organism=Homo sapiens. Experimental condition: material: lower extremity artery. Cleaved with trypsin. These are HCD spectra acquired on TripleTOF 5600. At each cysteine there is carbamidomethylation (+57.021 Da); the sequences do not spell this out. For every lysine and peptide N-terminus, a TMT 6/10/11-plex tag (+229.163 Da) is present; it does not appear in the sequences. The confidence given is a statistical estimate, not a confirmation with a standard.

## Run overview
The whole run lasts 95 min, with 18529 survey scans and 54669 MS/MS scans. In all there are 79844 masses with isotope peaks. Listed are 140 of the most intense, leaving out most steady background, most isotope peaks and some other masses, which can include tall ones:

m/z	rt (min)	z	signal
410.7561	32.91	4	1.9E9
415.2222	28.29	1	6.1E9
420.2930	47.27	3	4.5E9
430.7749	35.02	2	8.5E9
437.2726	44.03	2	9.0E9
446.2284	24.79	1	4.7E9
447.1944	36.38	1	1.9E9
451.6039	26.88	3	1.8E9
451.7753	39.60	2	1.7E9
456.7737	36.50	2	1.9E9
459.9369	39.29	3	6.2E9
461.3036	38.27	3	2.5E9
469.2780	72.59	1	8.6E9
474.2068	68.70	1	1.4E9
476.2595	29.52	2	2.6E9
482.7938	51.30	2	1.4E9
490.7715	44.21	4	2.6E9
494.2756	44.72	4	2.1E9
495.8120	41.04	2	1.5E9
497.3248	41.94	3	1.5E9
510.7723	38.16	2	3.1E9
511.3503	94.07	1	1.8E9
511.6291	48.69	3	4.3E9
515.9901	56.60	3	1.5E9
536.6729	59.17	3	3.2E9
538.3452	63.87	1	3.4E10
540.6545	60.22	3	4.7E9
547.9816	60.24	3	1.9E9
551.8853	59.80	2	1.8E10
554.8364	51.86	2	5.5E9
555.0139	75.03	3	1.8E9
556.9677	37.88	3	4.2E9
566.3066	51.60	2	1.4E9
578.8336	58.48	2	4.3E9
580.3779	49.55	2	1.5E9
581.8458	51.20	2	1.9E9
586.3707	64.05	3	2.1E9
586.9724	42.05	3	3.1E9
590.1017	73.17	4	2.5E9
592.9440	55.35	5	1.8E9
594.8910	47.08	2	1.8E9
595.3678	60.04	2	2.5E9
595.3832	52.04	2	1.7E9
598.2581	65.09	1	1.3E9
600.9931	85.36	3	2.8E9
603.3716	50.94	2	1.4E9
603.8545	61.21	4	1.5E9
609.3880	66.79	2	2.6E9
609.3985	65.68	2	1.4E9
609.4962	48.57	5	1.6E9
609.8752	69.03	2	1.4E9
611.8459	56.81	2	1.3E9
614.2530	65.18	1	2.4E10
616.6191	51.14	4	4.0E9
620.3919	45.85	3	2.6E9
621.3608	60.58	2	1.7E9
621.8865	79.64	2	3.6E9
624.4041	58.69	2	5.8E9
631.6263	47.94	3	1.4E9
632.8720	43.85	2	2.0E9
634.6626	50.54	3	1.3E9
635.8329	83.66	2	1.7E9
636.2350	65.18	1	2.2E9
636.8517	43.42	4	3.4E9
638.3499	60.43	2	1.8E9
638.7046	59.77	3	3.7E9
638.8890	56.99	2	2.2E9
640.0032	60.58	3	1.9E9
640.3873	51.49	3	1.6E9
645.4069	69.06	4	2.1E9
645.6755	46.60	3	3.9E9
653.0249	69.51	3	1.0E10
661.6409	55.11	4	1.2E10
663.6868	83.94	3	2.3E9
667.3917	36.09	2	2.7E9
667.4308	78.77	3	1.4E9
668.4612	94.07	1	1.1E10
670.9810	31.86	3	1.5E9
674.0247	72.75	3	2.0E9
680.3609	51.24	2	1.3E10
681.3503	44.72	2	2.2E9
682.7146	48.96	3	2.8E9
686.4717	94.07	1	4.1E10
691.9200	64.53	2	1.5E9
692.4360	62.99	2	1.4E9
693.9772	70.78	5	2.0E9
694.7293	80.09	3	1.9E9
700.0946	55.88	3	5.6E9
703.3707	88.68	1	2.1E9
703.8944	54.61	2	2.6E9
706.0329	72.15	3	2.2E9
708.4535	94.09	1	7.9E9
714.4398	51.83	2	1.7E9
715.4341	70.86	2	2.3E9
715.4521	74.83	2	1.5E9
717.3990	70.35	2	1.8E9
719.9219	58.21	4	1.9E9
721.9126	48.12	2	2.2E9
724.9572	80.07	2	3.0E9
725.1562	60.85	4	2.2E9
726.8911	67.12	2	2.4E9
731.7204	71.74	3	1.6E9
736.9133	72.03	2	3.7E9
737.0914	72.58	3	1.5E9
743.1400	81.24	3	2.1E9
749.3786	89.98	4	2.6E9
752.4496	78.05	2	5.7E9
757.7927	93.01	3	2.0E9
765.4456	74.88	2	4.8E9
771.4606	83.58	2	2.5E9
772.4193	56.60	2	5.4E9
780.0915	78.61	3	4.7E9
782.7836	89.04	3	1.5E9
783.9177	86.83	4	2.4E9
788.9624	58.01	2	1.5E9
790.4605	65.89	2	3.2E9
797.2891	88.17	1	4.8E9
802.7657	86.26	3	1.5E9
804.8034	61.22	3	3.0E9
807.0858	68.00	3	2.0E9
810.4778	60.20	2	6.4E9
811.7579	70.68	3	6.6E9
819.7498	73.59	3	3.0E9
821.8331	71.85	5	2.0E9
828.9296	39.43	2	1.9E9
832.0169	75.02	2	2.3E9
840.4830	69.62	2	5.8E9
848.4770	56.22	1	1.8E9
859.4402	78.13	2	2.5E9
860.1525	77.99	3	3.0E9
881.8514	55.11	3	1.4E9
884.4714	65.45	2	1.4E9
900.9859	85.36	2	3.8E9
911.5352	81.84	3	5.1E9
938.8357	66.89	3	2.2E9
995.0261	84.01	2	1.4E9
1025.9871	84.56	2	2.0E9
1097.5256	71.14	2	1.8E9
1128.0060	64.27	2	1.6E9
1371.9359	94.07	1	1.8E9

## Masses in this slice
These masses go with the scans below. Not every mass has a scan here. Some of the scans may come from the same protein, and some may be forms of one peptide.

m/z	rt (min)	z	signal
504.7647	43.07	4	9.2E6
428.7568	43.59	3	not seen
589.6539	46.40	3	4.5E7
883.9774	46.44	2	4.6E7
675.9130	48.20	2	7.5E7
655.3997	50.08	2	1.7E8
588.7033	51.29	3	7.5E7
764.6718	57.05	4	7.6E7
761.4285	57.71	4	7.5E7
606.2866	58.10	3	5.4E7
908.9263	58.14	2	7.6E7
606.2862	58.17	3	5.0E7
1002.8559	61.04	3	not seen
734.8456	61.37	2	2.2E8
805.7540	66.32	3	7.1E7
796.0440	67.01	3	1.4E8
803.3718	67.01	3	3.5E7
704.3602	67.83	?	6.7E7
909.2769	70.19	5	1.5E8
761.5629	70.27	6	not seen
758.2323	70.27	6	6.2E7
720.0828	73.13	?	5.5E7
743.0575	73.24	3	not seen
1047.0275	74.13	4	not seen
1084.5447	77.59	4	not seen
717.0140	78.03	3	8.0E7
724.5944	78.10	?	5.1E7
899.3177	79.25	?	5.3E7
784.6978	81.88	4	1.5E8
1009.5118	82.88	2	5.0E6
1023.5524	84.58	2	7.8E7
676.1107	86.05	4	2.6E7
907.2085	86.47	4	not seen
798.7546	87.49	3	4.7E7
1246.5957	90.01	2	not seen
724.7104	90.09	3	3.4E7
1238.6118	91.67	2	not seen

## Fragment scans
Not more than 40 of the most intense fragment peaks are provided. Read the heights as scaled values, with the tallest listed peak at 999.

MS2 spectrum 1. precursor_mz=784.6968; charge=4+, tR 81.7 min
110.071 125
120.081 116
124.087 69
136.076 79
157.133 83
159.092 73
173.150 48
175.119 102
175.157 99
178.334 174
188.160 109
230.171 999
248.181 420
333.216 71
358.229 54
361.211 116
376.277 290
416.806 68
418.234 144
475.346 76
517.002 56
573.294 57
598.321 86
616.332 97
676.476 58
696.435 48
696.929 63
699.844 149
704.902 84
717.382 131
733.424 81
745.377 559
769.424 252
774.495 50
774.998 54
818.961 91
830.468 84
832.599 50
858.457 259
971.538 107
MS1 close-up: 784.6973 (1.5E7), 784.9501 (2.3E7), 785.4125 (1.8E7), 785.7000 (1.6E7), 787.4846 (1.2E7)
Putative peptide: MGPTELLIEMEDWKGDKVK
Reliability: 99%
Close rivals: nothing close
Source protein: Fibrinogen beta chain (FGB, P02675)
Fragment annotation:
110.071 125 ?
120.081 116 ?
124.087 69 ?
136.076 79 ?
157.133 83 ?
159.092 73 immonium W
173.150 48 ?
175.119 102 ?
175.157 99 ?
178.334 174 ?
188.160 109 ?
230.171 999 intact tag
248.181 420 ?
333.216 71 a1
358.229 54 ?
361.211 116 b1
376.277 290 y1
416.806 68 y3++
418.234 144 b2
475.346 76 y2
517.002 56 ?
573.294 57 ?
598.321 86 b4-H2O
616.332 97 b4
676.476 58 ?
696.435 48 ?
696.929 63 ?
699.844 149 ?
704.902 84 ?
717.382 131 a5
733.424 81 ?
745.377 559 b5
769.424 252 ?
774.495 50 y7++
774.998 54 y7++ isotope
818.961 91 ?
830.468 84 a6
832.599 50 y3
858.457 259 b6
971.538 107 b7

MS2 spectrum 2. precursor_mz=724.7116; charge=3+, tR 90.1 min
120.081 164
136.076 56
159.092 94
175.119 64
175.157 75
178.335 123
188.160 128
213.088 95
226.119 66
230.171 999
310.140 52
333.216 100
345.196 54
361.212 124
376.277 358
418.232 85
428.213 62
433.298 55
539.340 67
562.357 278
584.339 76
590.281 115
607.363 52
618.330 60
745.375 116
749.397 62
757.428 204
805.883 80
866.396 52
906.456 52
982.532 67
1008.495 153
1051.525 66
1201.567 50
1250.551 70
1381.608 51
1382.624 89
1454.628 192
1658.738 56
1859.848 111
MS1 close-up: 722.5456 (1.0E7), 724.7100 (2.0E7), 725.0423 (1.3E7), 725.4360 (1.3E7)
Putative peptide: MGPTELLIEMEDWK + a sodium ion in place of a proton (+21.982 Da) (site open)
Reliability: 40%
Close rivals: nothing close
Source protein: Fibrinogen beta chain (FGB, P02675), if the peptide is right
Fragment annotation:
120.081 164 ?
136.076 56 ?
159.092 94 immonium W
175.119 64 ?
175.157 75 ?
178.335 123 ?
188.160 128 ?
213.088 95 ?
226.119 66 ?
230.171 999 intact tag
310.140 52 ?
333.216 100 a1
345.196 54 ?
361.212 124 b1
376.277 358 y1
418.232 85 b2
428.213 62 ?
433.298 55 ?
539.340 67 ?
562.357 278 y2
584.339 76 ?
590.281 115 ?
607.363 52 ?
618.330 60 ?
745.375 116 b5
749.397 62 ?
757.428 204 ?
805.883 80 ?
866.396 52 ?
906.456 52 y13++
982.532 67 ?
1008.495 153 ?
1051.525 66 ?
1201.567 50 y7
1250.551 70 ?
1381.608 51 ?
1382.624 89 ?
1454.628 192 ?
1658.738 56 ?
1859.848 111 ?

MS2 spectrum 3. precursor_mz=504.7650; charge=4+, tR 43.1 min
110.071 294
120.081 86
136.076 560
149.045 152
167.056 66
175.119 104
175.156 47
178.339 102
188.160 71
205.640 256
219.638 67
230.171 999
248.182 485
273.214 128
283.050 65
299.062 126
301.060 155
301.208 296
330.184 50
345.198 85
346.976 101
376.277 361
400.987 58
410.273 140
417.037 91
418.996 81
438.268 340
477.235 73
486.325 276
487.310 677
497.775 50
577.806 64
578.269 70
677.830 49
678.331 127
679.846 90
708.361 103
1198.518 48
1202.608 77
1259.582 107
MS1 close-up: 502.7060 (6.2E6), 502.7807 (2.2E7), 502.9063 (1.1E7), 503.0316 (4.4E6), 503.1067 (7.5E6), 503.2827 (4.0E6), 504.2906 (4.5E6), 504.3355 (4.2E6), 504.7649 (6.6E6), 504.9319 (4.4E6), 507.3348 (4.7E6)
Putative peptide: AHYGGFTVQNEANK and a sodium ion in place of a proton (+21.982 Da), position not fixed by the fragments
Reliability: 40%
Close rivals: nothing close
Source protein: Fibrinogen beta chain (FGB, P02675), if the peptide is right
Fragment annotation:
110.071 294 immonium H
120.081 86 immonium F
136.076 560 immonium Y
149.045 152 ?
167.056 66 ?
175.119 104 ?
175.156 47 ?
178.339 102 ?
188.160 71 ?
205.640 256 ?
219.638 67 b2++
230.171 999 intact tag
248.182 485 ?
273.214 128 a1
283.050 65 ?
299.062 126 ?
301.060 155 ?
301.208 296 b1
330.184 50 ?
345.198 85 ?
346.976 101 ?
376.277 361 y1
400.987 58 ?
410.273 140 a2
417.037 91 ?
418.996 81 ?
438.268 340 b2
477.235 73 ?
486.325 276 ?
487.310 677 ?
497.775 50 ?
577.806 64 y8++
578.269 70 ?
677.830 49 ?
678.331 127 ?
679.846 90 y10++
708.361 103 y11++
1198.518 48 ?
1202.608 77 ?
1259.582 107 ?

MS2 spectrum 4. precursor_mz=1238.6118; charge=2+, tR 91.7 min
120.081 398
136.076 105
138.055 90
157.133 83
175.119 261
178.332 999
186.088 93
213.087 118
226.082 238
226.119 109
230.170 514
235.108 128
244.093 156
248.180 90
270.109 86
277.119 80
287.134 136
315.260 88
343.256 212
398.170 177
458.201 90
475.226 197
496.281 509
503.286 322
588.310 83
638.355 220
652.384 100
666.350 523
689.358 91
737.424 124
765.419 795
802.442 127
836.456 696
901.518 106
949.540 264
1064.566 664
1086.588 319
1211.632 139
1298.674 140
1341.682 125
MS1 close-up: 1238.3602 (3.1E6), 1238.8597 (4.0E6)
Putative peptide: LCYVALDFEQEMVRAAASSS
Reliability: 90%
Close rivals: nothing close
Source protein: Beta-actin-like protein 2 (ACTBL2, Q562R1)
Fragment annotation:
120.081 398 immonium F
136.076 105 immonium Y
138.055 90 ?
157.133 83 ?
175.119 261 ?
178.332 999 ?
186.088 93 ?
213.087 118 ?
226.082 238 ?
226.119 109 ?
230.170 514 intact tag
235.108 128 ?
244.093 156 ?
248.180 90 ?
270.109 86 ?
277.119 80 int FE
287.134 136 ?
315.260 88 a1
343.256 212 b1
398.170 177 ?
458.201 90 ?
475.226 197 ?
496.281 509 ?
503.286 322 b2
588.310 83 ?
638.355 220 a3
652.384 100 ?
666.350 523 b3
689.358 91 ?
737.424 124 a4
765.419 795 b4
802.442 127 ?
836.456 696 b5
901.518 106 ?
949.540 264 b6
1064.566 664 b7
1086.588 319 ?
1211.632 139 b8
1298.674 140 ?
1341.682 125 ?

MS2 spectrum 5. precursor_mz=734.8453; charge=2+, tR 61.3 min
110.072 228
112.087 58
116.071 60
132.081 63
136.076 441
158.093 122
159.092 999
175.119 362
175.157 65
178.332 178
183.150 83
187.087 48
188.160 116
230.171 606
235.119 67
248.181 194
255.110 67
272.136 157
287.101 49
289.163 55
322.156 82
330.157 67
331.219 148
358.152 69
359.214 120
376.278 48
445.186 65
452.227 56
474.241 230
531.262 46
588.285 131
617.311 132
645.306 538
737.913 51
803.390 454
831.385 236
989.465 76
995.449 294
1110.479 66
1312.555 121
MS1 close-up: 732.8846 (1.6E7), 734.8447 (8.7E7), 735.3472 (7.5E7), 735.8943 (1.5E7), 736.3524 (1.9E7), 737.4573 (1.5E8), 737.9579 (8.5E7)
Putative peptide: EDGGGWWYNR
Reliability: 99%
Close rivals: nothing close
Source protein: Fibrinogen beta chain (FGB, P02675)
Fragment annotation:
110.072 228 ?
112.087 58 immonium R-NH3
116.071 60 ?
132.081 63 ?
136.076 441 immonium Y
158.093 122 y1-NH3
159.092 999 immonium W
175.119 362 y1
175.157 65 ?
178.332 178 ?
183.150 83 ?
187.087 48 ?
188.160 116 ?
230.171 606 intact tag
235.119 67 ?
248.181 194 ?
255.110 67 ?
272.136 157 y2-NH3
287.101 49 int DGGG
289.163 55 y2
322.156 82 ?
330.157 67 ?
331.219 148 a1
358.152 69 int GGGW
359.214 120 b1
376.278 48 ?
445.186 65 ?
452.227 56 y3
474.241 230 b2
531.262 46 b3
588.285 131 b4
617.311 132 a5
645.306 538 b5
737.913 51 ?
803.390 454 a6
831.385 236 b6
989.465 76 ?
995.449 294 y8
1110.479 66 y9
1312.555 121 ?

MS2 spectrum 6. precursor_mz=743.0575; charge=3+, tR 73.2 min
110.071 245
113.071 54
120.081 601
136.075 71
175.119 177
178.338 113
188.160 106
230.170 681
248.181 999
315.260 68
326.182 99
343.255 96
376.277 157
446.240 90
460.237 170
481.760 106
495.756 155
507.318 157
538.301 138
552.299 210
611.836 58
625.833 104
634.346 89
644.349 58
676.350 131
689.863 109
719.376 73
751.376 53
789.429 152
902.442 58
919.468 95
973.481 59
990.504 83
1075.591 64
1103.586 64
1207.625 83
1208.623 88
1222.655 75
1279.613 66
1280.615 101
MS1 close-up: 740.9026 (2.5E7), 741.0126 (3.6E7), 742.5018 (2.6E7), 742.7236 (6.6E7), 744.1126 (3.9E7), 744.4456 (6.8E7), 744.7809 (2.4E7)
Putative peptide: FRCPEAIFQPSFLGIES
Reliability: 65%
Close rivals: nothing close
Source protein: Beta-actin-like protein 2 (ACTBL2, Q562R1), if the peptide is right
Fragment annotation:
110.071 245 ?
113.071 54 ?
120.081 601 immonium F
136.075 71 ?
175.119 177 ?
178.338 113 ?
188.160 106 ?
230.170 681 intact tag
248.181 999 ?
315.260 68 ?
326.182 99 ?
343.255 96 ?
376.277 157 ?
446.240 90 ?
460.237 170 b5++
481.760 106 ?
495.756 155 b6++
507.318 157 ?
538.301 138 ?
552.299 210 b7++
611.836 58 ?
625.833 104 b8++
634.346 89 ?
644.349 58 ?
676.350 131 b3-NH3
689.863 109 b9++
719.376 73 ?
751.376 53 ?
789.429 152 ?
902.442 58 b5-NH3
919.468 95 b5
973.481 59 b6-NH3
990.504 83 b6
1075.591 64 a7
1103.586 64 b7
1207.625 83 ?
1208.623 88 ?
1222.655 75 ?
1279.613 66 ?
1280.615 101 ?

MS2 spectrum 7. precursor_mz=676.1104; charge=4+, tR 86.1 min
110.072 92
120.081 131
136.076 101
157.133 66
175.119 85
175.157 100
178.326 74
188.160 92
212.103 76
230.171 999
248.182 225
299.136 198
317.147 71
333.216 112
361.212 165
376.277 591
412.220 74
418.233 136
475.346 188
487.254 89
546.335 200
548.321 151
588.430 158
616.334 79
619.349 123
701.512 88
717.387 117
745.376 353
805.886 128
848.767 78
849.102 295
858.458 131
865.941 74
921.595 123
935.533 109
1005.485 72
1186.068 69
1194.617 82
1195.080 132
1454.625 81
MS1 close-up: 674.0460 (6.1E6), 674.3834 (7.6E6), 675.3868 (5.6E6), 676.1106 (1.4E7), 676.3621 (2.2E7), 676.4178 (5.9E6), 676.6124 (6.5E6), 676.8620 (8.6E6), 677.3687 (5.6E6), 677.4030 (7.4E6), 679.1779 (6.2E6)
Against scan 1, this peptide measures about 434.35 Da lighter. Shared peaks include that scan's b1, b2, b4, b5, b6 and y1.
Putative peptide: MGPTELLIEMEDWKGDK and a sodium ion in place of a proton (+21.982 Da), position not fixed by the fragments
Reliability: 90%
Close rivals: nothing close
Source protein: Fibrinogen beta chain (FGB, P02675)
Fragment annotation:
110.072 92 ?
120.081 131 ?
136.076 101 ?
157.133 66 ?
175.119 85 ?
175.157 100 ?
178.326 74 ?
188.160 92 ?
212.103 76 ?
230.171 999 intact tag
248.182 225 ?
299.136 198 ?
317.147 71 ?
333.216 112 a1
361.212 165 b1
376.277 591 y1
412.220 74 ?
418.233 136 b2
475.346 188 ?
487.254 89 ?
546.335 200 y5++
548.321 151 y3
588.430 158 ?
616.334 79 b4
619.349 123 ?
701.512 88 ?
717.387 117 ?
745.376 353 b5
805.886 128 ?
848.767 78 ?
849.102 295 ?
858.458 131 b6
865.941 74 y10++
921.595 123 ?
935.533 109 ?
1005.485 72 ?
1186.068 69 ?
1194.617 82 ?
1195.080 132 ?
1454.625 81 ?

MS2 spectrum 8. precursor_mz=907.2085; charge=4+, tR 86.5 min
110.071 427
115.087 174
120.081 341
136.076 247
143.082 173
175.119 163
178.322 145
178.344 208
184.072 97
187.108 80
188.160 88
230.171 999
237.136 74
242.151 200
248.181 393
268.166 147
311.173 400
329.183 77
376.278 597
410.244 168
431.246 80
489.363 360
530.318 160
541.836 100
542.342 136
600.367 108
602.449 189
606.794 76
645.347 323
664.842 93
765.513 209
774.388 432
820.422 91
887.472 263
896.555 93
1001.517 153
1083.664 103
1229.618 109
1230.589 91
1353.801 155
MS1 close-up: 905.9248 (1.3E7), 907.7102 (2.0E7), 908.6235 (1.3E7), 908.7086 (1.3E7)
Putative peptide: NSVDELNNNVEAVSQTSSSSFQYMYLLK
Reliability: 90%
Close rivals: nothing close
Source protein: Fibrinogen beta chain (FGB, P02675)
Fragment annotation:
110.071 427 ?
115.087 174 ?
120.081 341 immonium F
136.076 247 immonium Y
143.082 173 ?
175.119 163 ?
178.322 145 ?
178.344 208 ?
184.072 97 ?
187.108 80 int SV
188.160 88 ?
230.171 999 intact tag
237.136 74 ?
242.151 200 ?
248.181 393 ?
268.166 147 ?
311.173 400 ?
329.183 77 ?
376.278 597 y1
410.244 168 ?
431.246 80 b2
489.363 360 y2
530.318 160 b3
541.836 100 ?
542.342 136 ?
600.367 108 ?
602.449 189 y3
606.794 76 ?
645.347 323 b4
664.842 93 ?
765.513 209 y4
774.388 432 b5
820.422 91 ?
887.472 263 b6
896.555 93 y5
1001.517 153 b7
1083.664 103 ?
1229.618 109 ?
1230.589 91 ?
1353.801 155 ?

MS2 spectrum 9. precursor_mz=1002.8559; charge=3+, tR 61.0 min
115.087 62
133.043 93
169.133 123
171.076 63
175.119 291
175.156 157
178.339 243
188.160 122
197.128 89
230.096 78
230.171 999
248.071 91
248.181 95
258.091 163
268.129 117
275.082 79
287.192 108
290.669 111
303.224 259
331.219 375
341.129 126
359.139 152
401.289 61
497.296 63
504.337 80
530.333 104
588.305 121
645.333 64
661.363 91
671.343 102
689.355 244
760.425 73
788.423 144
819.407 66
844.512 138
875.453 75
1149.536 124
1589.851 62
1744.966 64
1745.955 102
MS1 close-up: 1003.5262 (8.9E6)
Putative peptide: TPCTVSCNIPVVSGKECEEIIR
Reliability: 99%
Close rivals: nothing close
Source protein: Fibrinogen beta chain (FGB, P02675)
Fragment annotation:
115.087 62 ?
133.043 93 immonium C(cam)
169.133 123 ?
171.076 63 ?
175.119 291 y1
175.156 157 ?
178.339 243 ?
188.160 122 ?
197.128 89 ?
230.096 78 ?
230.171 999 intact tag
248.071 91 ?
248.181 95 ?
258.091 163 ?
268.129 117 ?
275.082 79 ?
287.192 108 ?
290.669 111 ?
303.224 259 a1
331.219 375 b1
341.129 126 int PCT-H2O
359.139 152 int PCT
401.289 61 y3
497.296 63 ?
504.337 80 ?
530.333 104 y4
588.305 121 b3
645.333 64 ?
661.363 91 a4
671.343 102 b4-H2O
689.355 244 b4
760.425 73 a5
788.423 144 b5
819.407 66 y6
844.512 138 ?
875.453 75 b6
1149.536 124 b8
1589.851 62 ?
1744.966 64 y13
1745.955 102 y13 isotope

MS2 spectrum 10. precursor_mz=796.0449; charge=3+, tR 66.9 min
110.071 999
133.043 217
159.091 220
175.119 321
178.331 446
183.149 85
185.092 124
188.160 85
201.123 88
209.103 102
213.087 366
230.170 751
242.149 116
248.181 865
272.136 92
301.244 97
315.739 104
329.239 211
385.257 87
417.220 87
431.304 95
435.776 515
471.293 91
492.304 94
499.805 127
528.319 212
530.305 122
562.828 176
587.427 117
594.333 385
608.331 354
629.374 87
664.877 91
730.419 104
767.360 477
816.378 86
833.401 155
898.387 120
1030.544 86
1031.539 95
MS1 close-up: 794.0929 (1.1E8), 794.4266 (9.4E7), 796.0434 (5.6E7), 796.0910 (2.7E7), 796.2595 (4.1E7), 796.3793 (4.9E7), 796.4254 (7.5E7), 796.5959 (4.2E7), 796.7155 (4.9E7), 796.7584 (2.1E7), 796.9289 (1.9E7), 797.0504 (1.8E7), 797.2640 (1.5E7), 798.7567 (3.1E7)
Putative peptide: VYCDMNTENGGWTVIQNR
Reliability: 99%
Close rivals: nothing close
Source protein: Fibrinogen beta chain (FGB, P02675)
Fragment annotation:
110.071 999 ?
133.043 217 immonium C(cam)
159.091 220 immonium W
175.119 321 y1
178.331 446 ?
183.149 85 ?
185.092 124 ?
188.160 85 ?
201.123 88 ?
209.103 102 ?
213.087 366 ?
230.170 751 intact tag
242.149 116 ?
248.181 865 ?
272.136 92 y2-NH3
301.244 97 a1
315.739 104 ?
329.239 211 b1
385.257 87 ?
417.220 87 y3
431.304 95 ?
435.776 515 ?
471.293 91 ?
492.304 94 b2
499.805 127 ?
528.319 212 ?
530.305 122 y4
562.828 176 ?
587.427 117 ?
594.333 385 ?
608.331 354 ?
629.374 87 y5
664.877 91 ?
730.419 104 y6
767.360 477 b4
816.378 86 ?
833.401 155 ?
898.387 120 ?
1030.544 86 y9
1031.539 95 y9 isotope

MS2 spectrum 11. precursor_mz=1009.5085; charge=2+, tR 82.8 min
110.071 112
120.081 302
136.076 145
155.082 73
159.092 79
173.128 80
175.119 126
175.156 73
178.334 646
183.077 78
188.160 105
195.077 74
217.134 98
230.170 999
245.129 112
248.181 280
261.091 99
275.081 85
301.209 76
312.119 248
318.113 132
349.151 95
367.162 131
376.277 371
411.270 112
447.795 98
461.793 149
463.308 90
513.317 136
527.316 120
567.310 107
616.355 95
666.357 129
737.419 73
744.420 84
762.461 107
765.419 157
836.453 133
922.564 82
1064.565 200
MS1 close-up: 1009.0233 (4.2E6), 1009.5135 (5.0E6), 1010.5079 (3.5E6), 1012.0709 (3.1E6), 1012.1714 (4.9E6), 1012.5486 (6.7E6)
Against scan 4, this peptide measures about 458.21 Da lighter. Recurring here: scan 4's b3, b4, b5 and b7.
Putative peptide: LCYVALDFEQEM(ox)VR
Reliability: 90%
Close rivals: nothing close
Source protein: Beta-actin-like protein 2 (ACTBL2, Q562R1)
Fragment annotation:
110.071 112 ?
120.081 302 immonium F
136.076 145 immonium Y
155.082 73 ?
159.092 79 ?
173.128 80 ?
175.119 126 y1
175.156 73 ?
178.334 646 ?
183.077 78 ?
188.160 105 ?
195.077 74 ?
217.134 98 ?
230.170 999 intact tag
245.129 112 ?
248.181 280 ?
261.091 99 ?
275.081 85 ?
301.209 76 ?
312.119 248 ?
318.113 132 ?
349.151 95 ?
367.162 131 ?
376.277 371 ?
411.270 112 ?
447.795 98 ?
461.793 149 ?
463.308 90 ?
513.317 136 ?
527.316 120 ?
567.310 107 ?
616.355 95 ?
666.357 129 b3
737.419 73 a4
744.420 84 ?
762.461 107 ?
765.419 157 b4
836.453 133 b5
922.564 82 ?
1064.565 200 b7

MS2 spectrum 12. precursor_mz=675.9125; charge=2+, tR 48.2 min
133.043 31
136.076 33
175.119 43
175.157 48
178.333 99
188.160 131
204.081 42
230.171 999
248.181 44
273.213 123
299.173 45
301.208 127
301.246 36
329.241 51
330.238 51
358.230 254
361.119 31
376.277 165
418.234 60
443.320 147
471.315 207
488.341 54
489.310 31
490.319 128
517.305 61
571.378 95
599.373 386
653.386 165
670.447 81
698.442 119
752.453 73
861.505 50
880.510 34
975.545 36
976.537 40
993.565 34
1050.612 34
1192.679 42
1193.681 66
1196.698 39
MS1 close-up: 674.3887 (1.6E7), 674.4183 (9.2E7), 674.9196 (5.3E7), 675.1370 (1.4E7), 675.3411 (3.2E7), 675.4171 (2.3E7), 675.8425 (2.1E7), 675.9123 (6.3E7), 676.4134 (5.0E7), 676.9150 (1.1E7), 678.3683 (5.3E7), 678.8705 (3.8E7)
Putative peptide: AGLQVYNK
Reliability: 99%
Close rivals: nothing close
Source protein: CD59 glycoprotein (CD59, P13987)
Fragment annotation:
133.043 31 ?
136.076 33 immonium Y
175.119 43 ?
175.157 48 ?
178.333 99 ?
188.160 131 ?
204.081 42 ?
230.171 999 intact tag
248.181 44 ?
273.213 123 a1
299.173 45 int GLQ
301.208 127 b1
301.246 36 ?
329.241 51 ?
330.238 51 a2
358.230 254 b2
361.119 31 ?
376.277 165 y1
418.234 60 ?
443.320 147 a3
471.315 207 b3
488.341 54 ?
489.310 31 ?
490.319 128 y2
517.305 61 y7-NH3++
571.378 95 a4
599.373 386 b4
653.386 165 y3
670.447 81 a5
698.442 119 b5
752.453 73 y4
861.505 50 b6
880.510 34 y5
975.545 36 b7
976.537 40 ?
993.565 34 ?
1050.612 34 y7
1192.679 42 ?
1193.681 66 ?
1196.698 39 ?

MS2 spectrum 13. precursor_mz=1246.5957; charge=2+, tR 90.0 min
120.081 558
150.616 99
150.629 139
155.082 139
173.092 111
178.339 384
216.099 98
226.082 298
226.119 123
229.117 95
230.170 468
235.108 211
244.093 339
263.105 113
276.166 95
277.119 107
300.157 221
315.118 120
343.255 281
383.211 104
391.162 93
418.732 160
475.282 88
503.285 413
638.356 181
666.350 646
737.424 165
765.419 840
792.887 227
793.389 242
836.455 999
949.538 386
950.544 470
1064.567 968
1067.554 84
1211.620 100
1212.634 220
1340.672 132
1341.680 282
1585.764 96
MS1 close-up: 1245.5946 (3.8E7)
Relative to scan 4, the neutral mass is about 15.97 Da heavier. Recurring here: that scan's b1, b2, b3, b4, b5, b6 and b7.
Putative peptide: LCYVALDFEQEM(ox)VRAAASSS
Reliability: 80%
Close rivals: nothing close
Source protein: Beta-actin-like protein 2 (ACTBL2, Q562R1), if the peptide is right
Fragment annotation:
120.081 558 immonium F
150.616 99 ?
150.629 139 ?
155.082 139 ?
173.092 111 ?
178.339 384 ?
216.099 98 ?
226.082 298 ?
226.119 123 ?
229.117 95 int LD
230.170 468 intact tag
235.108 211 int DF-CO
244.093 339 ?
263.105 113 int DF
276.166 95 ?
277.119 107 int FE
300.157 221 int ALD
315.118 120 ?
343.255 281 b1
383.211 104 ?
391.162 93 ?
418.732 160 ?
475.282 88 ?
503.285 413 b2
638.356 181 a3
666.350 646 b3
737.424 165 a4
765.419 840 b4
792.887 227 ?
793.389 242 ?
836.455 999 b5
949.538 386 b6
950.544 470 ?
1064.567 968 b7
1067.554 84 ?
1211.620 100 ?
1212.634 220 ?
1340.672 132 b9
1341.680 282 ?
1585.764 96 ?

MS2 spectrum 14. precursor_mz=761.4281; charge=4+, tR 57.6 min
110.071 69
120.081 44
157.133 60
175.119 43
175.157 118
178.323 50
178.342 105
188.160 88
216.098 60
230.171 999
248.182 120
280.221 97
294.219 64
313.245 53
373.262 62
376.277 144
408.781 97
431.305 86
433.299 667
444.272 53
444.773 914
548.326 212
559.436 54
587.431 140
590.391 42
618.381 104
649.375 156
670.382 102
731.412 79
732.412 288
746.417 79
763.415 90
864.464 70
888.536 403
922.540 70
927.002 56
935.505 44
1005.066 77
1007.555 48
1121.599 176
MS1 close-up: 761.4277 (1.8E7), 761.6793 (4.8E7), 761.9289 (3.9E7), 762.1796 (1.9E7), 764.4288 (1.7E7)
Putative peptide: KWDPYKQGFGNVATNTDGK
Reliability: 99%
Close rivals: nothing close
Source protein: Fibrinogen beta chain (FGB, P02675)
Fragment annotation:
110.071 69 ?
120.081 44 immonium F
157.133 60 ?
175.119 43 ?
175.157 118 ?
178.323 50 ?
178.342 105 ?
188.160 88 ?
216.098 60 int TN
230.171 999 intact tag
248.182 120 ?
280.221 97 ?
294.219 64 b1++
313.245 53 ?
373.262 62 ?
376.277 144 y1
408.781 97 ?
431.305 86 ?
433.299 667 y2
444.272 53 ?
444.773 914 b3++
548.326 212 y3
559.436 54 a1
587.431 140 b1
590.391 42 ?
618.381 104 int PYK
649.375 156 y4
670.382 102 b11+++
731.412 79 ?
732.412 288 ?
746.417 79 ?
763.415 90 y5
864.464 70 y6
888.536 403 b3
922.540 70 ?
927.002 56 ?
935.505 44 y7
1005.066 77 b11++
1007.555 48 ?
1121.599 176 ?

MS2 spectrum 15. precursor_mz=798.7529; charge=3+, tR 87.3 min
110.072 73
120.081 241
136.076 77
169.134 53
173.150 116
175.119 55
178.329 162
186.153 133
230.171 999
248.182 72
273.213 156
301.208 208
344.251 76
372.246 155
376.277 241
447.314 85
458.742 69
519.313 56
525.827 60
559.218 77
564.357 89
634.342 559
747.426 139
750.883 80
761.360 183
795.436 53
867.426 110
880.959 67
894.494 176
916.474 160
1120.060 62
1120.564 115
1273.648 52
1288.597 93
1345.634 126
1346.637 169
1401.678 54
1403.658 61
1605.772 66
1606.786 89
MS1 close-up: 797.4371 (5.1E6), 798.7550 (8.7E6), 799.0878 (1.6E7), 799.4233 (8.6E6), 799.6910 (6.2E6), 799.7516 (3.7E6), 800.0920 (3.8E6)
Putative peptide: not identified

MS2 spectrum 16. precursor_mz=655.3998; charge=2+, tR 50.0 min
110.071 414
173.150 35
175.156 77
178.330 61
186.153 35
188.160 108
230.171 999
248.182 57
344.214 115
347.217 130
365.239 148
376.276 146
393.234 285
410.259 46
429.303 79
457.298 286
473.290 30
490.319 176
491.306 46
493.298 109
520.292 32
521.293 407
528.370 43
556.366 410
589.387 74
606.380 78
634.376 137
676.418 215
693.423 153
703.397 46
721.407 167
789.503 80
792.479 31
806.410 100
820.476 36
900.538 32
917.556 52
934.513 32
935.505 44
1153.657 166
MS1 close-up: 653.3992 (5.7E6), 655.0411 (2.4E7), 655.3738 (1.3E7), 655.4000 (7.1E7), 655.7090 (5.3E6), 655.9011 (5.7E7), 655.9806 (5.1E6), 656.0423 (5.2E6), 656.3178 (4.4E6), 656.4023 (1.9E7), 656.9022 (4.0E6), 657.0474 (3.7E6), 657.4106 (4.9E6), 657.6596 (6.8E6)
Putative peptide: YQISVNK
Reliability: 99%
Close rivals: nothing close
Source protein: Fibrinogen beta chain (FGB, P02675)
Fragment annotation:
110.071 414 ?
173.150 35 ?
175.156 77 ?
178.330 61 ?
186.153 35 ?
188.160 108 ?
230.171 999 intact tag
248.182 57 ?
344.214 115 ?
347.217 130 ?
365.239 148 a1
376.276 146 y1
393.234 285 b1
410.259 46 ?
429.303 79 ?
457.298 286 ?
473.290 30 y2-NH3
490.319 176 y2
491.306 46 ?
493.298 109 a2
520.292 32 ?
521.293 407 b2
528.370 43 ?
556.366 410 ?
589.387 74 y3
606.380 78 a3
634.376 137 b3
676.418 215 y4
693.423 153 ?
703.397 46 b4-H2O
721.407 167 b4
789.503 80 y5
792.479 31 a5
806.410 100 ?
820.476 36 b5
900.538 32 y6-NH3
917.556 52 y6
934.513 32 b6
935.505 44 ?
1153.657 166 ?

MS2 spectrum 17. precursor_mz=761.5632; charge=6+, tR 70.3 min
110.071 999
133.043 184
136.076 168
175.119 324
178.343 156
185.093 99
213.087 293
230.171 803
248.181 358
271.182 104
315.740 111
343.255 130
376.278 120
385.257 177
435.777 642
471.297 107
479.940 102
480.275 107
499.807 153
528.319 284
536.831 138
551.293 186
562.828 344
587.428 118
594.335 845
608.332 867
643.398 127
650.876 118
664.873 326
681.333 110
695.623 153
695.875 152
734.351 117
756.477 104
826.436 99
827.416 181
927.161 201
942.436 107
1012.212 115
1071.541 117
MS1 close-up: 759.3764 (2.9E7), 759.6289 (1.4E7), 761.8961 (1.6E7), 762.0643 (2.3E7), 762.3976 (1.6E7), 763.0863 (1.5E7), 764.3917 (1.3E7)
Putative peptide: KAPDAGGCLHADPDLGVLCPTGCQLQEALLQQERPIR plus a sodium ion in place of a proton (+21.982 Da), site not determined
Reliability: 40%
Close rivals: nothing close
Source protein: Fibrinogen beta chain (FGB, P02675), if the peptide is right
Fragment annotation:
110.071 999 immonium H
133.043 184 immonium C(cam)
136.076 168 ?
175.119 324 y1
178.343 156 ?
185.093 99 int PD-CO
213.087 293 int PD
230.171 803 intact tag
248.181 358 ?
271.182 104 y4++
315.740 111 ?
343.255 130 ?
376.278 120 ?
385.257 177 y3
435.777 642 b4++
471.297 107 b5++
479.940 102 ?
480.275 107 ?
499.807 153 b6++
528.319 284 b7++
536.831 138 ?
551.293 186 b12+++
562.828 344 ?
587.428 118 b1
594.335 845 ?
608.332 867 b8++
643.398 127 ?
650.876 118 ?
664.873 326 b9++
681.333 110 ?
695.623 153 ?
695.875 152 ?
734.351 117 ?
756.477 104 ?
826.436 99 b12++
827.416 181 ?
927.161 201 ?
942.436 107 ?
1012.212 115 ?
1071.541 117 y18-NH3++

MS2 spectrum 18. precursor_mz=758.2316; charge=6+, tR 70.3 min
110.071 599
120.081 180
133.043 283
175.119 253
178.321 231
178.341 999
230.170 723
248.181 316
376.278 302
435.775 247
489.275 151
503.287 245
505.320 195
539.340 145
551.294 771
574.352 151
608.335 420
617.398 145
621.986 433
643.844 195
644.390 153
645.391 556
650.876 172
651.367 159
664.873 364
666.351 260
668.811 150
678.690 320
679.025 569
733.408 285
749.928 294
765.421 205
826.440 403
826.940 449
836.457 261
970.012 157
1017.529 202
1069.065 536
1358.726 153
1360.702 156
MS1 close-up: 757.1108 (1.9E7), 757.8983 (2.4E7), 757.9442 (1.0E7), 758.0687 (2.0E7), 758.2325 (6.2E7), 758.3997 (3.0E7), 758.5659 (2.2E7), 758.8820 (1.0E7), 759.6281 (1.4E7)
Putative peptide: KAPDAGGCLHADPDLGVLCPTGCQLQEALLQQERPIR picked at isotope +2
Reliability: 90%
Close rivals: nothing close
Source protein: Fibrinogen beta chain (FGB, P02675)
Fragment annotation:
110.071 599 immonium H
120.081 180 ?
133.043 283 immonium C(cam)
175.119 253 y1
178.321 231 ?
178.341 999 ?
230.170 723 intact tag
248.181 316 ?
376.278 302 ?
435.775 247 b4++
489.275 151 b10+++
503.287 245 ?
505.320 195 ?
539.340 145 ?
551.294 771 b12+++
574.352 151 ?
608.335 420 b8++
617.398 145 ?
621.986 433 b14+++
643.844 195 ?
644.390 153 ?
645.391 556 ?
650.876 172 ?
651.367 159 ?
664.873 364 b9++
666.351 260 ?
668.811 150 ?
678.690 320 b16+++
679.025 569 b16+++ isotope
733.408 285 b10++
749.928 294 ?
765.421 205 ?
826.440 403 b12++
826.940 449 b12++ isotope
836.457 261 ?
970.012 157 y16++
1017.529 202 b16++
1069.065 536 y18++
1358.726 153 ?
1360.702 156 ?

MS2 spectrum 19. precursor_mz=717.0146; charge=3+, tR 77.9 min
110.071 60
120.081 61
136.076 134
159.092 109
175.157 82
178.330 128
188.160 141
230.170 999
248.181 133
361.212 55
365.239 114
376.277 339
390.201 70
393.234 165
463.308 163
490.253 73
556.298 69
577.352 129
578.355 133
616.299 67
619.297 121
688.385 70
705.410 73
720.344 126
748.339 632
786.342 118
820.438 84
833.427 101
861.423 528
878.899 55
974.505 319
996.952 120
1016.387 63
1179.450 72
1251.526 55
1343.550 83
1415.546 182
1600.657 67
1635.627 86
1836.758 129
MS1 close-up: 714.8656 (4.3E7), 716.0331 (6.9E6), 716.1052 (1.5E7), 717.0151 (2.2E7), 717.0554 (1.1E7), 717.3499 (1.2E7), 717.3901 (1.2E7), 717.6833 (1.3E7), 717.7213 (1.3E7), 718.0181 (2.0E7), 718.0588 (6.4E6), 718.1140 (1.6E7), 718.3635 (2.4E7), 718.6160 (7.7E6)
Putative peptide: YYWGGQYTWDMAK and a sodium ion in place of a proton (+21.982 Da), position not fixed by the fragments
Reliability: 40%
Close rivals: nothing close
Source protein: Fibrinogen beta chain (FGB, P02675), if the peptide is right
Fragment annotation:
110.071 60 ?
120.081 61 ?
136.076 134 immonium Y
159.092 109 immonium W
175.157 82 ?
178.330 128 ?
188.160 141 ?
230.170 999 intact tag
248.181 133 ?
361.212 55 ?
365.239 114 a1
376.277 339 y1
390.201 70 ?
393.234 165 b1
463.308 163 ?
490.253 73 ?
556.298 69 b2
577.352 129 ?
578.355 133 y3
616.299 67 ?
619.297 121 ?
688.385 70 ?
705.410 73 ?
720.344 126 ?
748.339 632 ?
786.342 118 ?
820.438 84 ?
833.427 101 ?
861.423 528 ?
878.899 55 y12++
974.505 319 ?
996.952 120 ?
1016.387 63 ?
1179.450 72 ?
1251.526 55 ?
1343.550 83 ?
1415.546 182 ?
1600.657 67 ?
1635.627 86 ?
1836.758 129 ?

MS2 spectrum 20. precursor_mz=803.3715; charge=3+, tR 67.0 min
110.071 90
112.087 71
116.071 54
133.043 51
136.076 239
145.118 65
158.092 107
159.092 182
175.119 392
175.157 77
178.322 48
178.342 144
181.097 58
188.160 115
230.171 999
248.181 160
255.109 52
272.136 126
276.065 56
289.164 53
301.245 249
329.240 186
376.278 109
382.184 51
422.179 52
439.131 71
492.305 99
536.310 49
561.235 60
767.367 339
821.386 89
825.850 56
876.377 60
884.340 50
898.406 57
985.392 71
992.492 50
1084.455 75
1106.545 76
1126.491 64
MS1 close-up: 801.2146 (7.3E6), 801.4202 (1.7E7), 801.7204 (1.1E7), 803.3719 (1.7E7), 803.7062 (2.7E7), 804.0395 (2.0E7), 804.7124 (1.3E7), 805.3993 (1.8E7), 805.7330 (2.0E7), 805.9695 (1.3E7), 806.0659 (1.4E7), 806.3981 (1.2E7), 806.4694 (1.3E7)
Putative peptide: VYCDMNTENGGWTVIQNR + a sodium ion in place of a proton (+21.982 Da) (site open)
Reliability: 40%
Close rivals: nothing close
Source protein: Fibrinogen beta chain (FGB, P02675), if the peptide is right
Fragment annotation:
110.071 90 ?
112.087 71 immonium R-NH3
116.071 54 ?
133.043 51 immonium C(cam)
136.076 239 immonium Y
145.118 65 ?
158.092 107 y1-NH3
159.092 182 immonium W
175.119 392 y1
175.157 77 ?
178.322 48 ?
178.342 144 ?
181.097 58 ?
188.160 115 ?
230.171 999 intact tag
248.181 160 ?
255.109 52 ?
272.136 126 y2-NH3
276.065 56 int CD
289.164 53 y2
301.245 249 a1
329.240 186 b1
376.278 109 ?
382.184 51 ?
422.179 52 ?
439.131 71 int YCD
492.305 99 b2
536.310 49 ?
561.235 60 ?
767.367 339 b4
821.386 89 y14++
825.850 56 ?
876.377 60 ?
884.340 50 ?
898.406 57 b5
985.392 71 ?
992.492 50 ?
1084.455 75 ?
1106.545 76 ?
1126.491 64 ?

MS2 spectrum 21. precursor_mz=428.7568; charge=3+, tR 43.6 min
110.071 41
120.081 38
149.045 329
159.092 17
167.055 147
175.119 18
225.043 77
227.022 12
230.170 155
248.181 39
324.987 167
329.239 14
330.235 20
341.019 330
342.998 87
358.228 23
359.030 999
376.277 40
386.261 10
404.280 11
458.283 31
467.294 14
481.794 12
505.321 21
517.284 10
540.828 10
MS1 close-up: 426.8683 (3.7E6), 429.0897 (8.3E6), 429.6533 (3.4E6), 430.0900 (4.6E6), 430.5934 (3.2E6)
Putative peptide: unidentified

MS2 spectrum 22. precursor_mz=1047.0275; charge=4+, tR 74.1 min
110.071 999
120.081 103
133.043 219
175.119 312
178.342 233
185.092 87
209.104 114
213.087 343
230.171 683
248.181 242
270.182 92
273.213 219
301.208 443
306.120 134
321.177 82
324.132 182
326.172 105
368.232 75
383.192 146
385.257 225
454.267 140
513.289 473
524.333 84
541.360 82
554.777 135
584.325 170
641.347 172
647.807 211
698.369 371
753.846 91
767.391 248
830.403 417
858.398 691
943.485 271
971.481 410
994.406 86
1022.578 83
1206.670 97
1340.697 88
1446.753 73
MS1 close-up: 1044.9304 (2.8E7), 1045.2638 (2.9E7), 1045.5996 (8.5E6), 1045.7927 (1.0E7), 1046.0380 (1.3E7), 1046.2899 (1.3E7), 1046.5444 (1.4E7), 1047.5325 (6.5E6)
Putative peptide: APDAGGCLHADPDLGVLCPTGCQLQEALLQQERPIR
Reliability: 90%
Close rivals: nothing close
Source protein: Fibrinogen beta chain (FGB, P02675)
Fragment annotation:
110.071 999 immonium H
120.081 103 ?
133.043 219 immonium C(cam)
175.119 312 y1
178.342 233 ?
185.092 87 int PD-CO
209.104 114 int HA
213.087 343 int PD
230.171 683 intact tag
248.181 242 ?
270.182 92 int LGV
273.213 219 a1
301.208 443 b1
306.120 134 ?
321.177 82 ?
324.132 182 int HAD
326.172 105 int PDL
368.232 75 y3-NH3
383.192 146 int PDLG
385.257 225 y3
454.267 140 ?
513.289 473 b3
524.333 84 y4-NH3
541.360 82 y4
554.777 135 b9++
584.325 170 b4
641.347 172 b5
647.807 211 b11++
698.369 371 b6
753.846 91 b13++
767.391 248 ?
830.403 417 a7
858.398 691 b7
943.485 271 a8
971.481 410 b8
994.406 86 ?
1022.578 83 y8-NH3
1206.670 97 ?
1340.697 88 ?
1446.753 73 ?

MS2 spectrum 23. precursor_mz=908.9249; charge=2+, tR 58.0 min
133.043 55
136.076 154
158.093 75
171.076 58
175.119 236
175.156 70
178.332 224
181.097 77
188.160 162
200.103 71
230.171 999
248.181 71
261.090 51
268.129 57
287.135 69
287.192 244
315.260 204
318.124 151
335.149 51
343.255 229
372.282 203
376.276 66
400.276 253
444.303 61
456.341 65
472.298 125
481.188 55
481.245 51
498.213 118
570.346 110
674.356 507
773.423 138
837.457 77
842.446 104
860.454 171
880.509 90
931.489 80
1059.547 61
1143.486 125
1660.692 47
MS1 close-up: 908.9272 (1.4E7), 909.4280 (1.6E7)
Putative peptide: LESDVSAQMEYCR
Reliability: 99%
Close rivals: nothing close
Source protein: Fibrinogen beta chain (FGB, P02675)
Fragment annotation:
133.043 55 immonium C(cam)
136.076 154 immonium Y
158.093 75 y1-NH3
171.076 58 ?
175.119 236 y1
175.156 70 ?
178.332 224 ?
181.097 77 ?
188.160 162 ?
200.103 71 int AQ
230.171 999 intact tag
248.181 71 ?
261.090 51 int ME
268.129 57 ?
287.135 69 int SAQ
287.192 244 ?
315.260 204 a1
318.124 151 y2-NH3
335.149 51 y2
343.255 229 b1
372.282 203 ?
376.276 66 ?
400.276 253 ?
444.303 61 a2
456.341 65 ?
472.298 125 b2
481.188 55 y3-NH3
481.245 51 ?
498.213 118 y3
570.346 110 ?
674.356 507 b4
773.423 138 b5
837.457 77 ?
842.446 104 b6-H2O
860.454 171 b6
880.509 90 ?
931.489 80 b7
1059.547 61 b8
1143.486 125 y9
1660.692 47 ?

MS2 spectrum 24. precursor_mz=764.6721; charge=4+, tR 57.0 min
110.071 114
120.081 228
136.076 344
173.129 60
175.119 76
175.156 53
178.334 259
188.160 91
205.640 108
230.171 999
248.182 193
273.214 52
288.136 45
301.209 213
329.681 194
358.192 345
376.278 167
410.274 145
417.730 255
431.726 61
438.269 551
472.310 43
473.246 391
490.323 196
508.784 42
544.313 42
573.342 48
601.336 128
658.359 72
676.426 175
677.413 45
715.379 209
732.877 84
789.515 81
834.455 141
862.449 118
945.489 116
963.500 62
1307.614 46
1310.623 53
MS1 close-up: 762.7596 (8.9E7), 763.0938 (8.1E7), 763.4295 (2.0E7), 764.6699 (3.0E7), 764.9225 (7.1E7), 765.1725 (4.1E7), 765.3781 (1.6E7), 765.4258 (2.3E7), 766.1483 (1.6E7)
Relative to scan 16, this peptide measures about 1745.87 Da heavier. Recurring here: scan 16's y1, y2, y4 and y5.
Putative peptide: AHYGGFTVQNEANKYQISVNK
Reliability: 99%
Close rivals: nothing close
Source protein: Fibrinogen beta chain (FGB, P02675)
Fragment annotation:
110.071 114 immonium H
120.081 228 immonium F
136.076 344 immonium Y
173.129 60 ?
175.119 76 ?
175.156 53 ?
178.334 259 ?
188.160 91 ?
205.640 108 ?
230.171 999 intact tag
248.182 193 ?
273.214 52 a1
288.136 45 ?
301.209 213 b1
329.681 194 b4++
358.192 345 b5++
376.278 167 y1
410.274 145 a2
417.730 255 ?
431.726 61 b6++
438.269 551 b2
472.310 43 y2-H2O
473.246 391 b7-H2O++
490.323 196 y2
508.784 42 ?
544.313 42 ?
573.342 48 a3
601.336 128 b3
658.359 72 b4
676.426 175 y4
677.413 45 ?
715.379 209 b5
732.877 84 ?
789.515 81 y5
834.455 141 a6
862.449 118 b6
945.489 116 b7-H2O
963.500 62 b7
1307.614 46 ?
1310.623 53 ?

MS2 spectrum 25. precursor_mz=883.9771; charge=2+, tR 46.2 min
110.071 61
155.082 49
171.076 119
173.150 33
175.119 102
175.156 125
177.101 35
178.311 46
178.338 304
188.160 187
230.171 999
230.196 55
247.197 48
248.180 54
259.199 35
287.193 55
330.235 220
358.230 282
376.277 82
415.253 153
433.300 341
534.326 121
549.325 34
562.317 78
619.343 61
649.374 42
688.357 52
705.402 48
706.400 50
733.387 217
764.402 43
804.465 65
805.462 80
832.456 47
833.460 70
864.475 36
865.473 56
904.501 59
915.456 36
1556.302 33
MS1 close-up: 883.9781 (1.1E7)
Against scan 14, this peptide measures about 1275.74 Da lighter. The peaks in common include that scan's y1, y2, y4 and y6.
Putative peptide: QGFGNVATNTDGK
Reliability: 99%
Close rivals: nothing close
Source protein: Fibrinogen beta chain (FGB, P02675)
Fragment annotation:
110.071 61 ?
155.082 49 ?
171.076 119 ?
173.150 33 ?
175.119 102 ?
175.156 125 ?
177.101 35 ?
178.311 46 ?
178.338 304 ?
188.160 187 ?
230.171 999 intact tag
230.196 55 ?
247.197 48 ?
248.180 54 ?
259.199 35 ?
287.193 55 ?
330.235 220 a1
358.230 282 b1
376.277 82 y1
415.253 153 b2
433.300 341 y2
534.326 121 a3
549.325 34 ?
562.317 78 b3
619.343 61 b4
649.374 42 y4
688.357 52 ?
705.402 48 ?
706.400 50 ?
733.387 217 b5
764.402 43 ?
804.465 65 a6
805.462 80 ?
832.456 47 b6
833.460 70 ?
864.475 36 y6
865.473 56 ?
904.501 59 ?
915.456 36 ?
1556.302 33 ?

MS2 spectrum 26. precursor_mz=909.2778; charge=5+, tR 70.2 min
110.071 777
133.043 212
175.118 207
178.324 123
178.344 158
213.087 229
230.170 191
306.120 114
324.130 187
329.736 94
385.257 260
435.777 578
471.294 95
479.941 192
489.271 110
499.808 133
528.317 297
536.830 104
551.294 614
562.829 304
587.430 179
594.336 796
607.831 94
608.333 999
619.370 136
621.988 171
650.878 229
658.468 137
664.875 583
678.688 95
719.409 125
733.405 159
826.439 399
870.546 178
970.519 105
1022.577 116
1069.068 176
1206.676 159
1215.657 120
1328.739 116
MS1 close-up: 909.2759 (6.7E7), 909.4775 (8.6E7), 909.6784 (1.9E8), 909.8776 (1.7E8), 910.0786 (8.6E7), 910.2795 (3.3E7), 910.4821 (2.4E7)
Against scan 22, this peptide measures about 357.27 Da heavier. The peaks in common include that scan's y1 and y3. Moved by the same mass, divided by the ion's charge: scan 22's b1 to 658.468 (b2 here), b3 to 870.546 (b4 here), b7 to 1215.657 (b8 here), b8 to 1328.739 (b9 here), b9++ to 733.405 (b10++ here).
Putative peptide: KAPDAGGCLHADPDLGVLCPTGCQLQEALLQQERPIR
Reliability: 90%
Close rivals: nothing close
Source protein: Fibrinogen beta chain (FGB, P02675)
Fragment annotation:
110.071 777 immonium H
133.043 212 immonium C(cam)
175.118 207 y1
178.324 123 ?
178.344 158 ?
213.087 229 int PD
230.170 191 intact tag
306.120 114 ?
324.130 187 int HAD
329.736 94 b2++
385.257 260 y3
435.777 578 b4++
471.294 95 b5++
479.941 192 ?
489.271 110 b10+++
499.808 133 b6++
528.317 297 b7++
536.830 104 ?
551.294 614 b12+++
562.829 304 ?
587.430 179 b1
594.336 796 ?
607.831 94 ?
608.333 999 b8++
619.370 136 ?
621.988 171 b14+++
650.878 229 ?
658.468 137 b2
664.875 583 b9++
678.688 95 b16+++
719.409 125 ?
733.405 159 b10++
826.439 399 b12++
870.546 178 b4
970.519 105 ?
1022.577 116 y8-NH3
1069.068 176 y18++
1206.676 159 ?
1215.657 120 b8
1328.739 116 b9

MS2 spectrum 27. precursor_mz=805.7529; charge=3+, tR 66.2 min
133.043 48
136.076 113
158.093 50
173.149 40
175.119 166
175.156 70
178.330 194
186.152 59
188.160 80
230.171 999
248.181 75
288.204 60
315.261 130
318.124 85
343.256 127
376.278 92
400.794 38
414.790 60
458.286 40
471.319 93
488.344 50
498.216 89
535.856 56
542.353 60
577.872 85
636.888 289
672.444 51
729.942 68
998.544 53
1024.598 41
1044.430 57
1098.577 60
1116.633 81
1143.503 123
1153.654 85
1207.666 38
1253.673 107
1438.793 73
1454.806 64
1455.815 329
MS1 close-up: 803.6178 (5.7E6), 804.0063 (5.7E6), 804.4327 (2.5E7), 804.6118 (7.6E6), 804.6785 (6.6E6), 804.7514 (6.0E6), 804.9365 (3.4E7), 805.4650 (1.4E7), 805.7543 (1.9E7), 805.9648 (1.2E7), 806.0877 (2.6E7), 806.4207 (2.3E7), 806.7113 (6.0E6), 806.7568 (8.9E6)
Against scan 23, the neutral mass is about 598.40 Da heavier. The peaks in common include scan 23's b1, y1, y3 and y9.
Putative peptide: IQKLESDVSAQMEYCR
Reliability: 99%
Close rivals: nothing close
Source protein: Fibrinogen beta chain (FGB, P02675)
Fragment annotation:
133.043 48 immonium C(cam)
136.076 113 immonium Y
158.093 50 y1-NH3
173.149 40 ?
175.119 166 y1
175.156 70 ?
178.330 194 ?
186.152 59 ?
188.160 80 ?
230.171 999 intact tag
248.181 75 ?
288.204 60 ?
315.261 130 a1
318.124 85 y2-NH3
343.256 127 b1
376.278 92 ?
400.794 38 ?
414.790 60 b3++
458.286 40 ?
471.319 93 b2
488.344 50 ?
498.216 89 y3
535.856 56 b5++
542.353 60 ?
577.872 85 ?
636.888 289 b7++
672.444 51 ?
729.942 68 b9++
998.544 53 ?
1024.598 41 ?
1044.430 57 y8
1098.577 60 ?
1116.633 81 ?
1143.503 123 y9
1153.654 85 ?
1207.666 38 ?
1253.673 107 ?
1438.793 73 ?
1454.806 64 ?
1455.815 329 ?

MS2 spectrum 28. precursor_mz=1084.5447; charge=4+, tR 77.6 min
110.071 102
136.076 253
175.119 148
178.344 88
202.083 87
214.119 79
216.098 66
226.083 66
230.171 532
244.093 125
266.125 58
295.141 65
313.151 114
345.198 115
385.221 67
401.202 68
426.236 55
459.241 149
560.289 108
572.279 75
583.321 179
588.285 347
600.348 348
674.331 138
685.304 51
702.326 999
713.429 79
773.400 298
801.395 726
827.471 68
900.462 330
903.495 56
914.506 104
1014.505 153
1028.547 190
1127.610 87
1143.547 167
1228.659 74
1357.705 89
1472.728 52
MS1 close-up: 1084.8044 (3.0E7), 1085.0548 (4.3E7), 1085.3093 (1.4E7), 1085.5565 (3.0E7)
Putative peptide: DNENVVNEYSSELEKHQLYIDETVNSNIPTNLR
Reliability: 90%
Close rivals: nothing close
Source protein: Fibrinogen beta chain (FGB, P02675)
Fragment annotation:
110.071 102 immonium H
136.076 253 immonium Y
175.119 148 y1
178.344 88 ?
202.083 87 int NS
214.119 79 int NV
216.098 66 int TN
226.083 66 int NE-H2O
230.171 532 intact tag
244.093 125 int NE
266.125 58 int HQ
295.141 65 int PTN-H2O
313.151 114 int PTN
345.198 115 b1
385.221 67 y3-NH3
401.202 68 ?
426.236 55 int NIPT
459.241 149 b2
560.289 108 a3
572.279 75 ?
583.321 179 y5-NH3
588.285 347 b3
600.348 348 y5
674.331 138 a4
685.304 51 b4-NH3
702.326 999 b4
713.429 79 y6
773.400 298 a5
801.395 726 b5
827.471 68 y7
900.462 330 b6
903.495 56 ?
914.506 104 y8
1014.505 153 b7
1028.547 190 y9
1127.610 87 y10
1143.547 167 b8
1228.659 74 y11
1357.705 89 y12
1472.728 52 y13

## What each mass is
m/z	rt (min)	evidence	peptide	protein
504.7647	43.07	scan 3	AHYGGFTVQNEANK, carrying a sodium ion in place of a proton (+21.982 Da) at an undetermined site (only a guess)	FGB, if the peptide is right
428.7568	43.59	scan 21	unlabelled	-
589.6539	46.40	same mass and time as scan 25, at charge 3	QGFGNVATNTDGK	FGB
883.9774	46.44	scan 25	QGFGNVATNTDGK	FGB
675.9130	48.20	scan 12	AGLQVYNK	CD59
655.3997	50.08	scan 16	YQISVNK	FGB
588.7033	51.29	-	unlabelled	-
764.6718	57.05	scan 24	AHYGGFTVQNEANKYQISVNK	FGB
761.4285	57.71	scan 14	KWDPYKQGFGNVATNTDGK	FGB
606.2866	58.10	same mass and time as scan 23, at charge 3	LESDVSAQMEYCR	FGB
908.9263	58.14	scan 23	LESDVSAQMEYCR	FGB
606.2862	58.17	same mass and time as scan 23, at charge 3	LESDVSAQMEYCR	FGB
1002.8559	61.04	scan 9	TPCTVSCNIPVVSGKECEEIIR	FGB
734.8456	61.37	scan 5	EDGGGWWYNR	FGB
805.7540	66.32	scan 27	IQKLESDVSAQMEYCR	FGB
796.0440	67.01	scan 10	VYCDMNTENGGWTVIQNR	FGB
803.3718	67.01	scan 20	VYCDMNTENGGWTVIQNR with a sodium ion in place of a proton (+21.982 Da); the site is not settled (only a guess)	FGB, if the peptide is right
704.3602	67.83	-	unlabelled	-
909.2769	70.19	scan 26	KAPDAGGCLHADPDLGVLCPTGCQLQEALLQQERPIR	FGB
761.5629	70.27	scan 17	KAPDAGGCLHADPDLGVLCPTGCQLQEALLQQERPIR with a sodium ion in place of a proton (+21.982 Da) (unlocalised) (only a guess)	FGB, if the peptide is right
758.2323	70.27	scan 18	KAPDAGGCLHADPDLGVLCPTGCQLQEALLQQERPIR picked at isotope +2	FGB
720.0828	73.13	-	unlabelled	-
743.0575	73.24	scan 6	FRCPEAIFQPSFLGIES (uncertain)	ACTBL2, if the peptide is right
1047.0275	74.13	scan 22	APDAGGCLHADPDLGVLCPTGCQLQEALLQQERPIR	FGB
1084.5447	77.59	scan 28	DNENVVNEYSSELEKHQLYIDETVNSNIPTNLR	FGB
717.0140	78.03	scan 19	YYWGGQYTWDMAK with a sodium ion in place of a proton (+21.982 Da); the site is not settled (only a guess)	FGB, if the peptide is right
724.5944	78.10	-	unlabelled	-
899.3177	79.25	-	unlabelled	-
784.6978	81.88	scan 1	MGPTELLIEMEDWKGDKVK	FGB
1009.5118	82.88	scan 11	LCYVALDFEQEM(ox)VR	ACTBL2
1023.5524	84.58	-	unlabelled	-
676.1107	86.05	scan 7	MGPTELLIEMEDWKGDK, carrying a sodium ion in place of a proton (+21.982 Da) at an undetermined site	FGB
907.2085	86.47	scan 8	NSVDELNNNVEAVSQTSSSSFQYMYLLK	FGB
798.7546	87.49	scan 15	unlabelled	-
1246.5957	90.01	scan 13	LCYVALDFEQEM(ox)VRAAASSS (uncertain)	ACTBL2, if the peptide is right
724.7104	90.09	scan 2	MGPTELLIEMEDWK with a sodium ion in place of a proton (+21.982 Da) (unlocalised) (only a guess)	FGB, if the peptide is right
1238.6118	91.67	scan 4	LCYVALDFEQEMVRAAASSS	ACTBL2

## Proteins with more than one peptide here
- Scans 1, 5, 7, 8, 9, 10, 14, 16, 18, 22, 23, 24, 25, 26, 27 and 28: 15 peptides of Fibrinogen beta chain (FGB, P02675). These scans cover residues 88-152, 164-196, 209-246, 268-285, 295-313, 335-374 and 427-436 of its 491 residues. Scans 2, 3, 17, 19 and 20 may belong here too.
- Scans 4 and 11: 2 peptides of Beta-actin-like protein 2 (ACTBL2, Q562R1). These scans cover residues 217-236 of its 376 residues. Scans 6 and 13 may belong here too.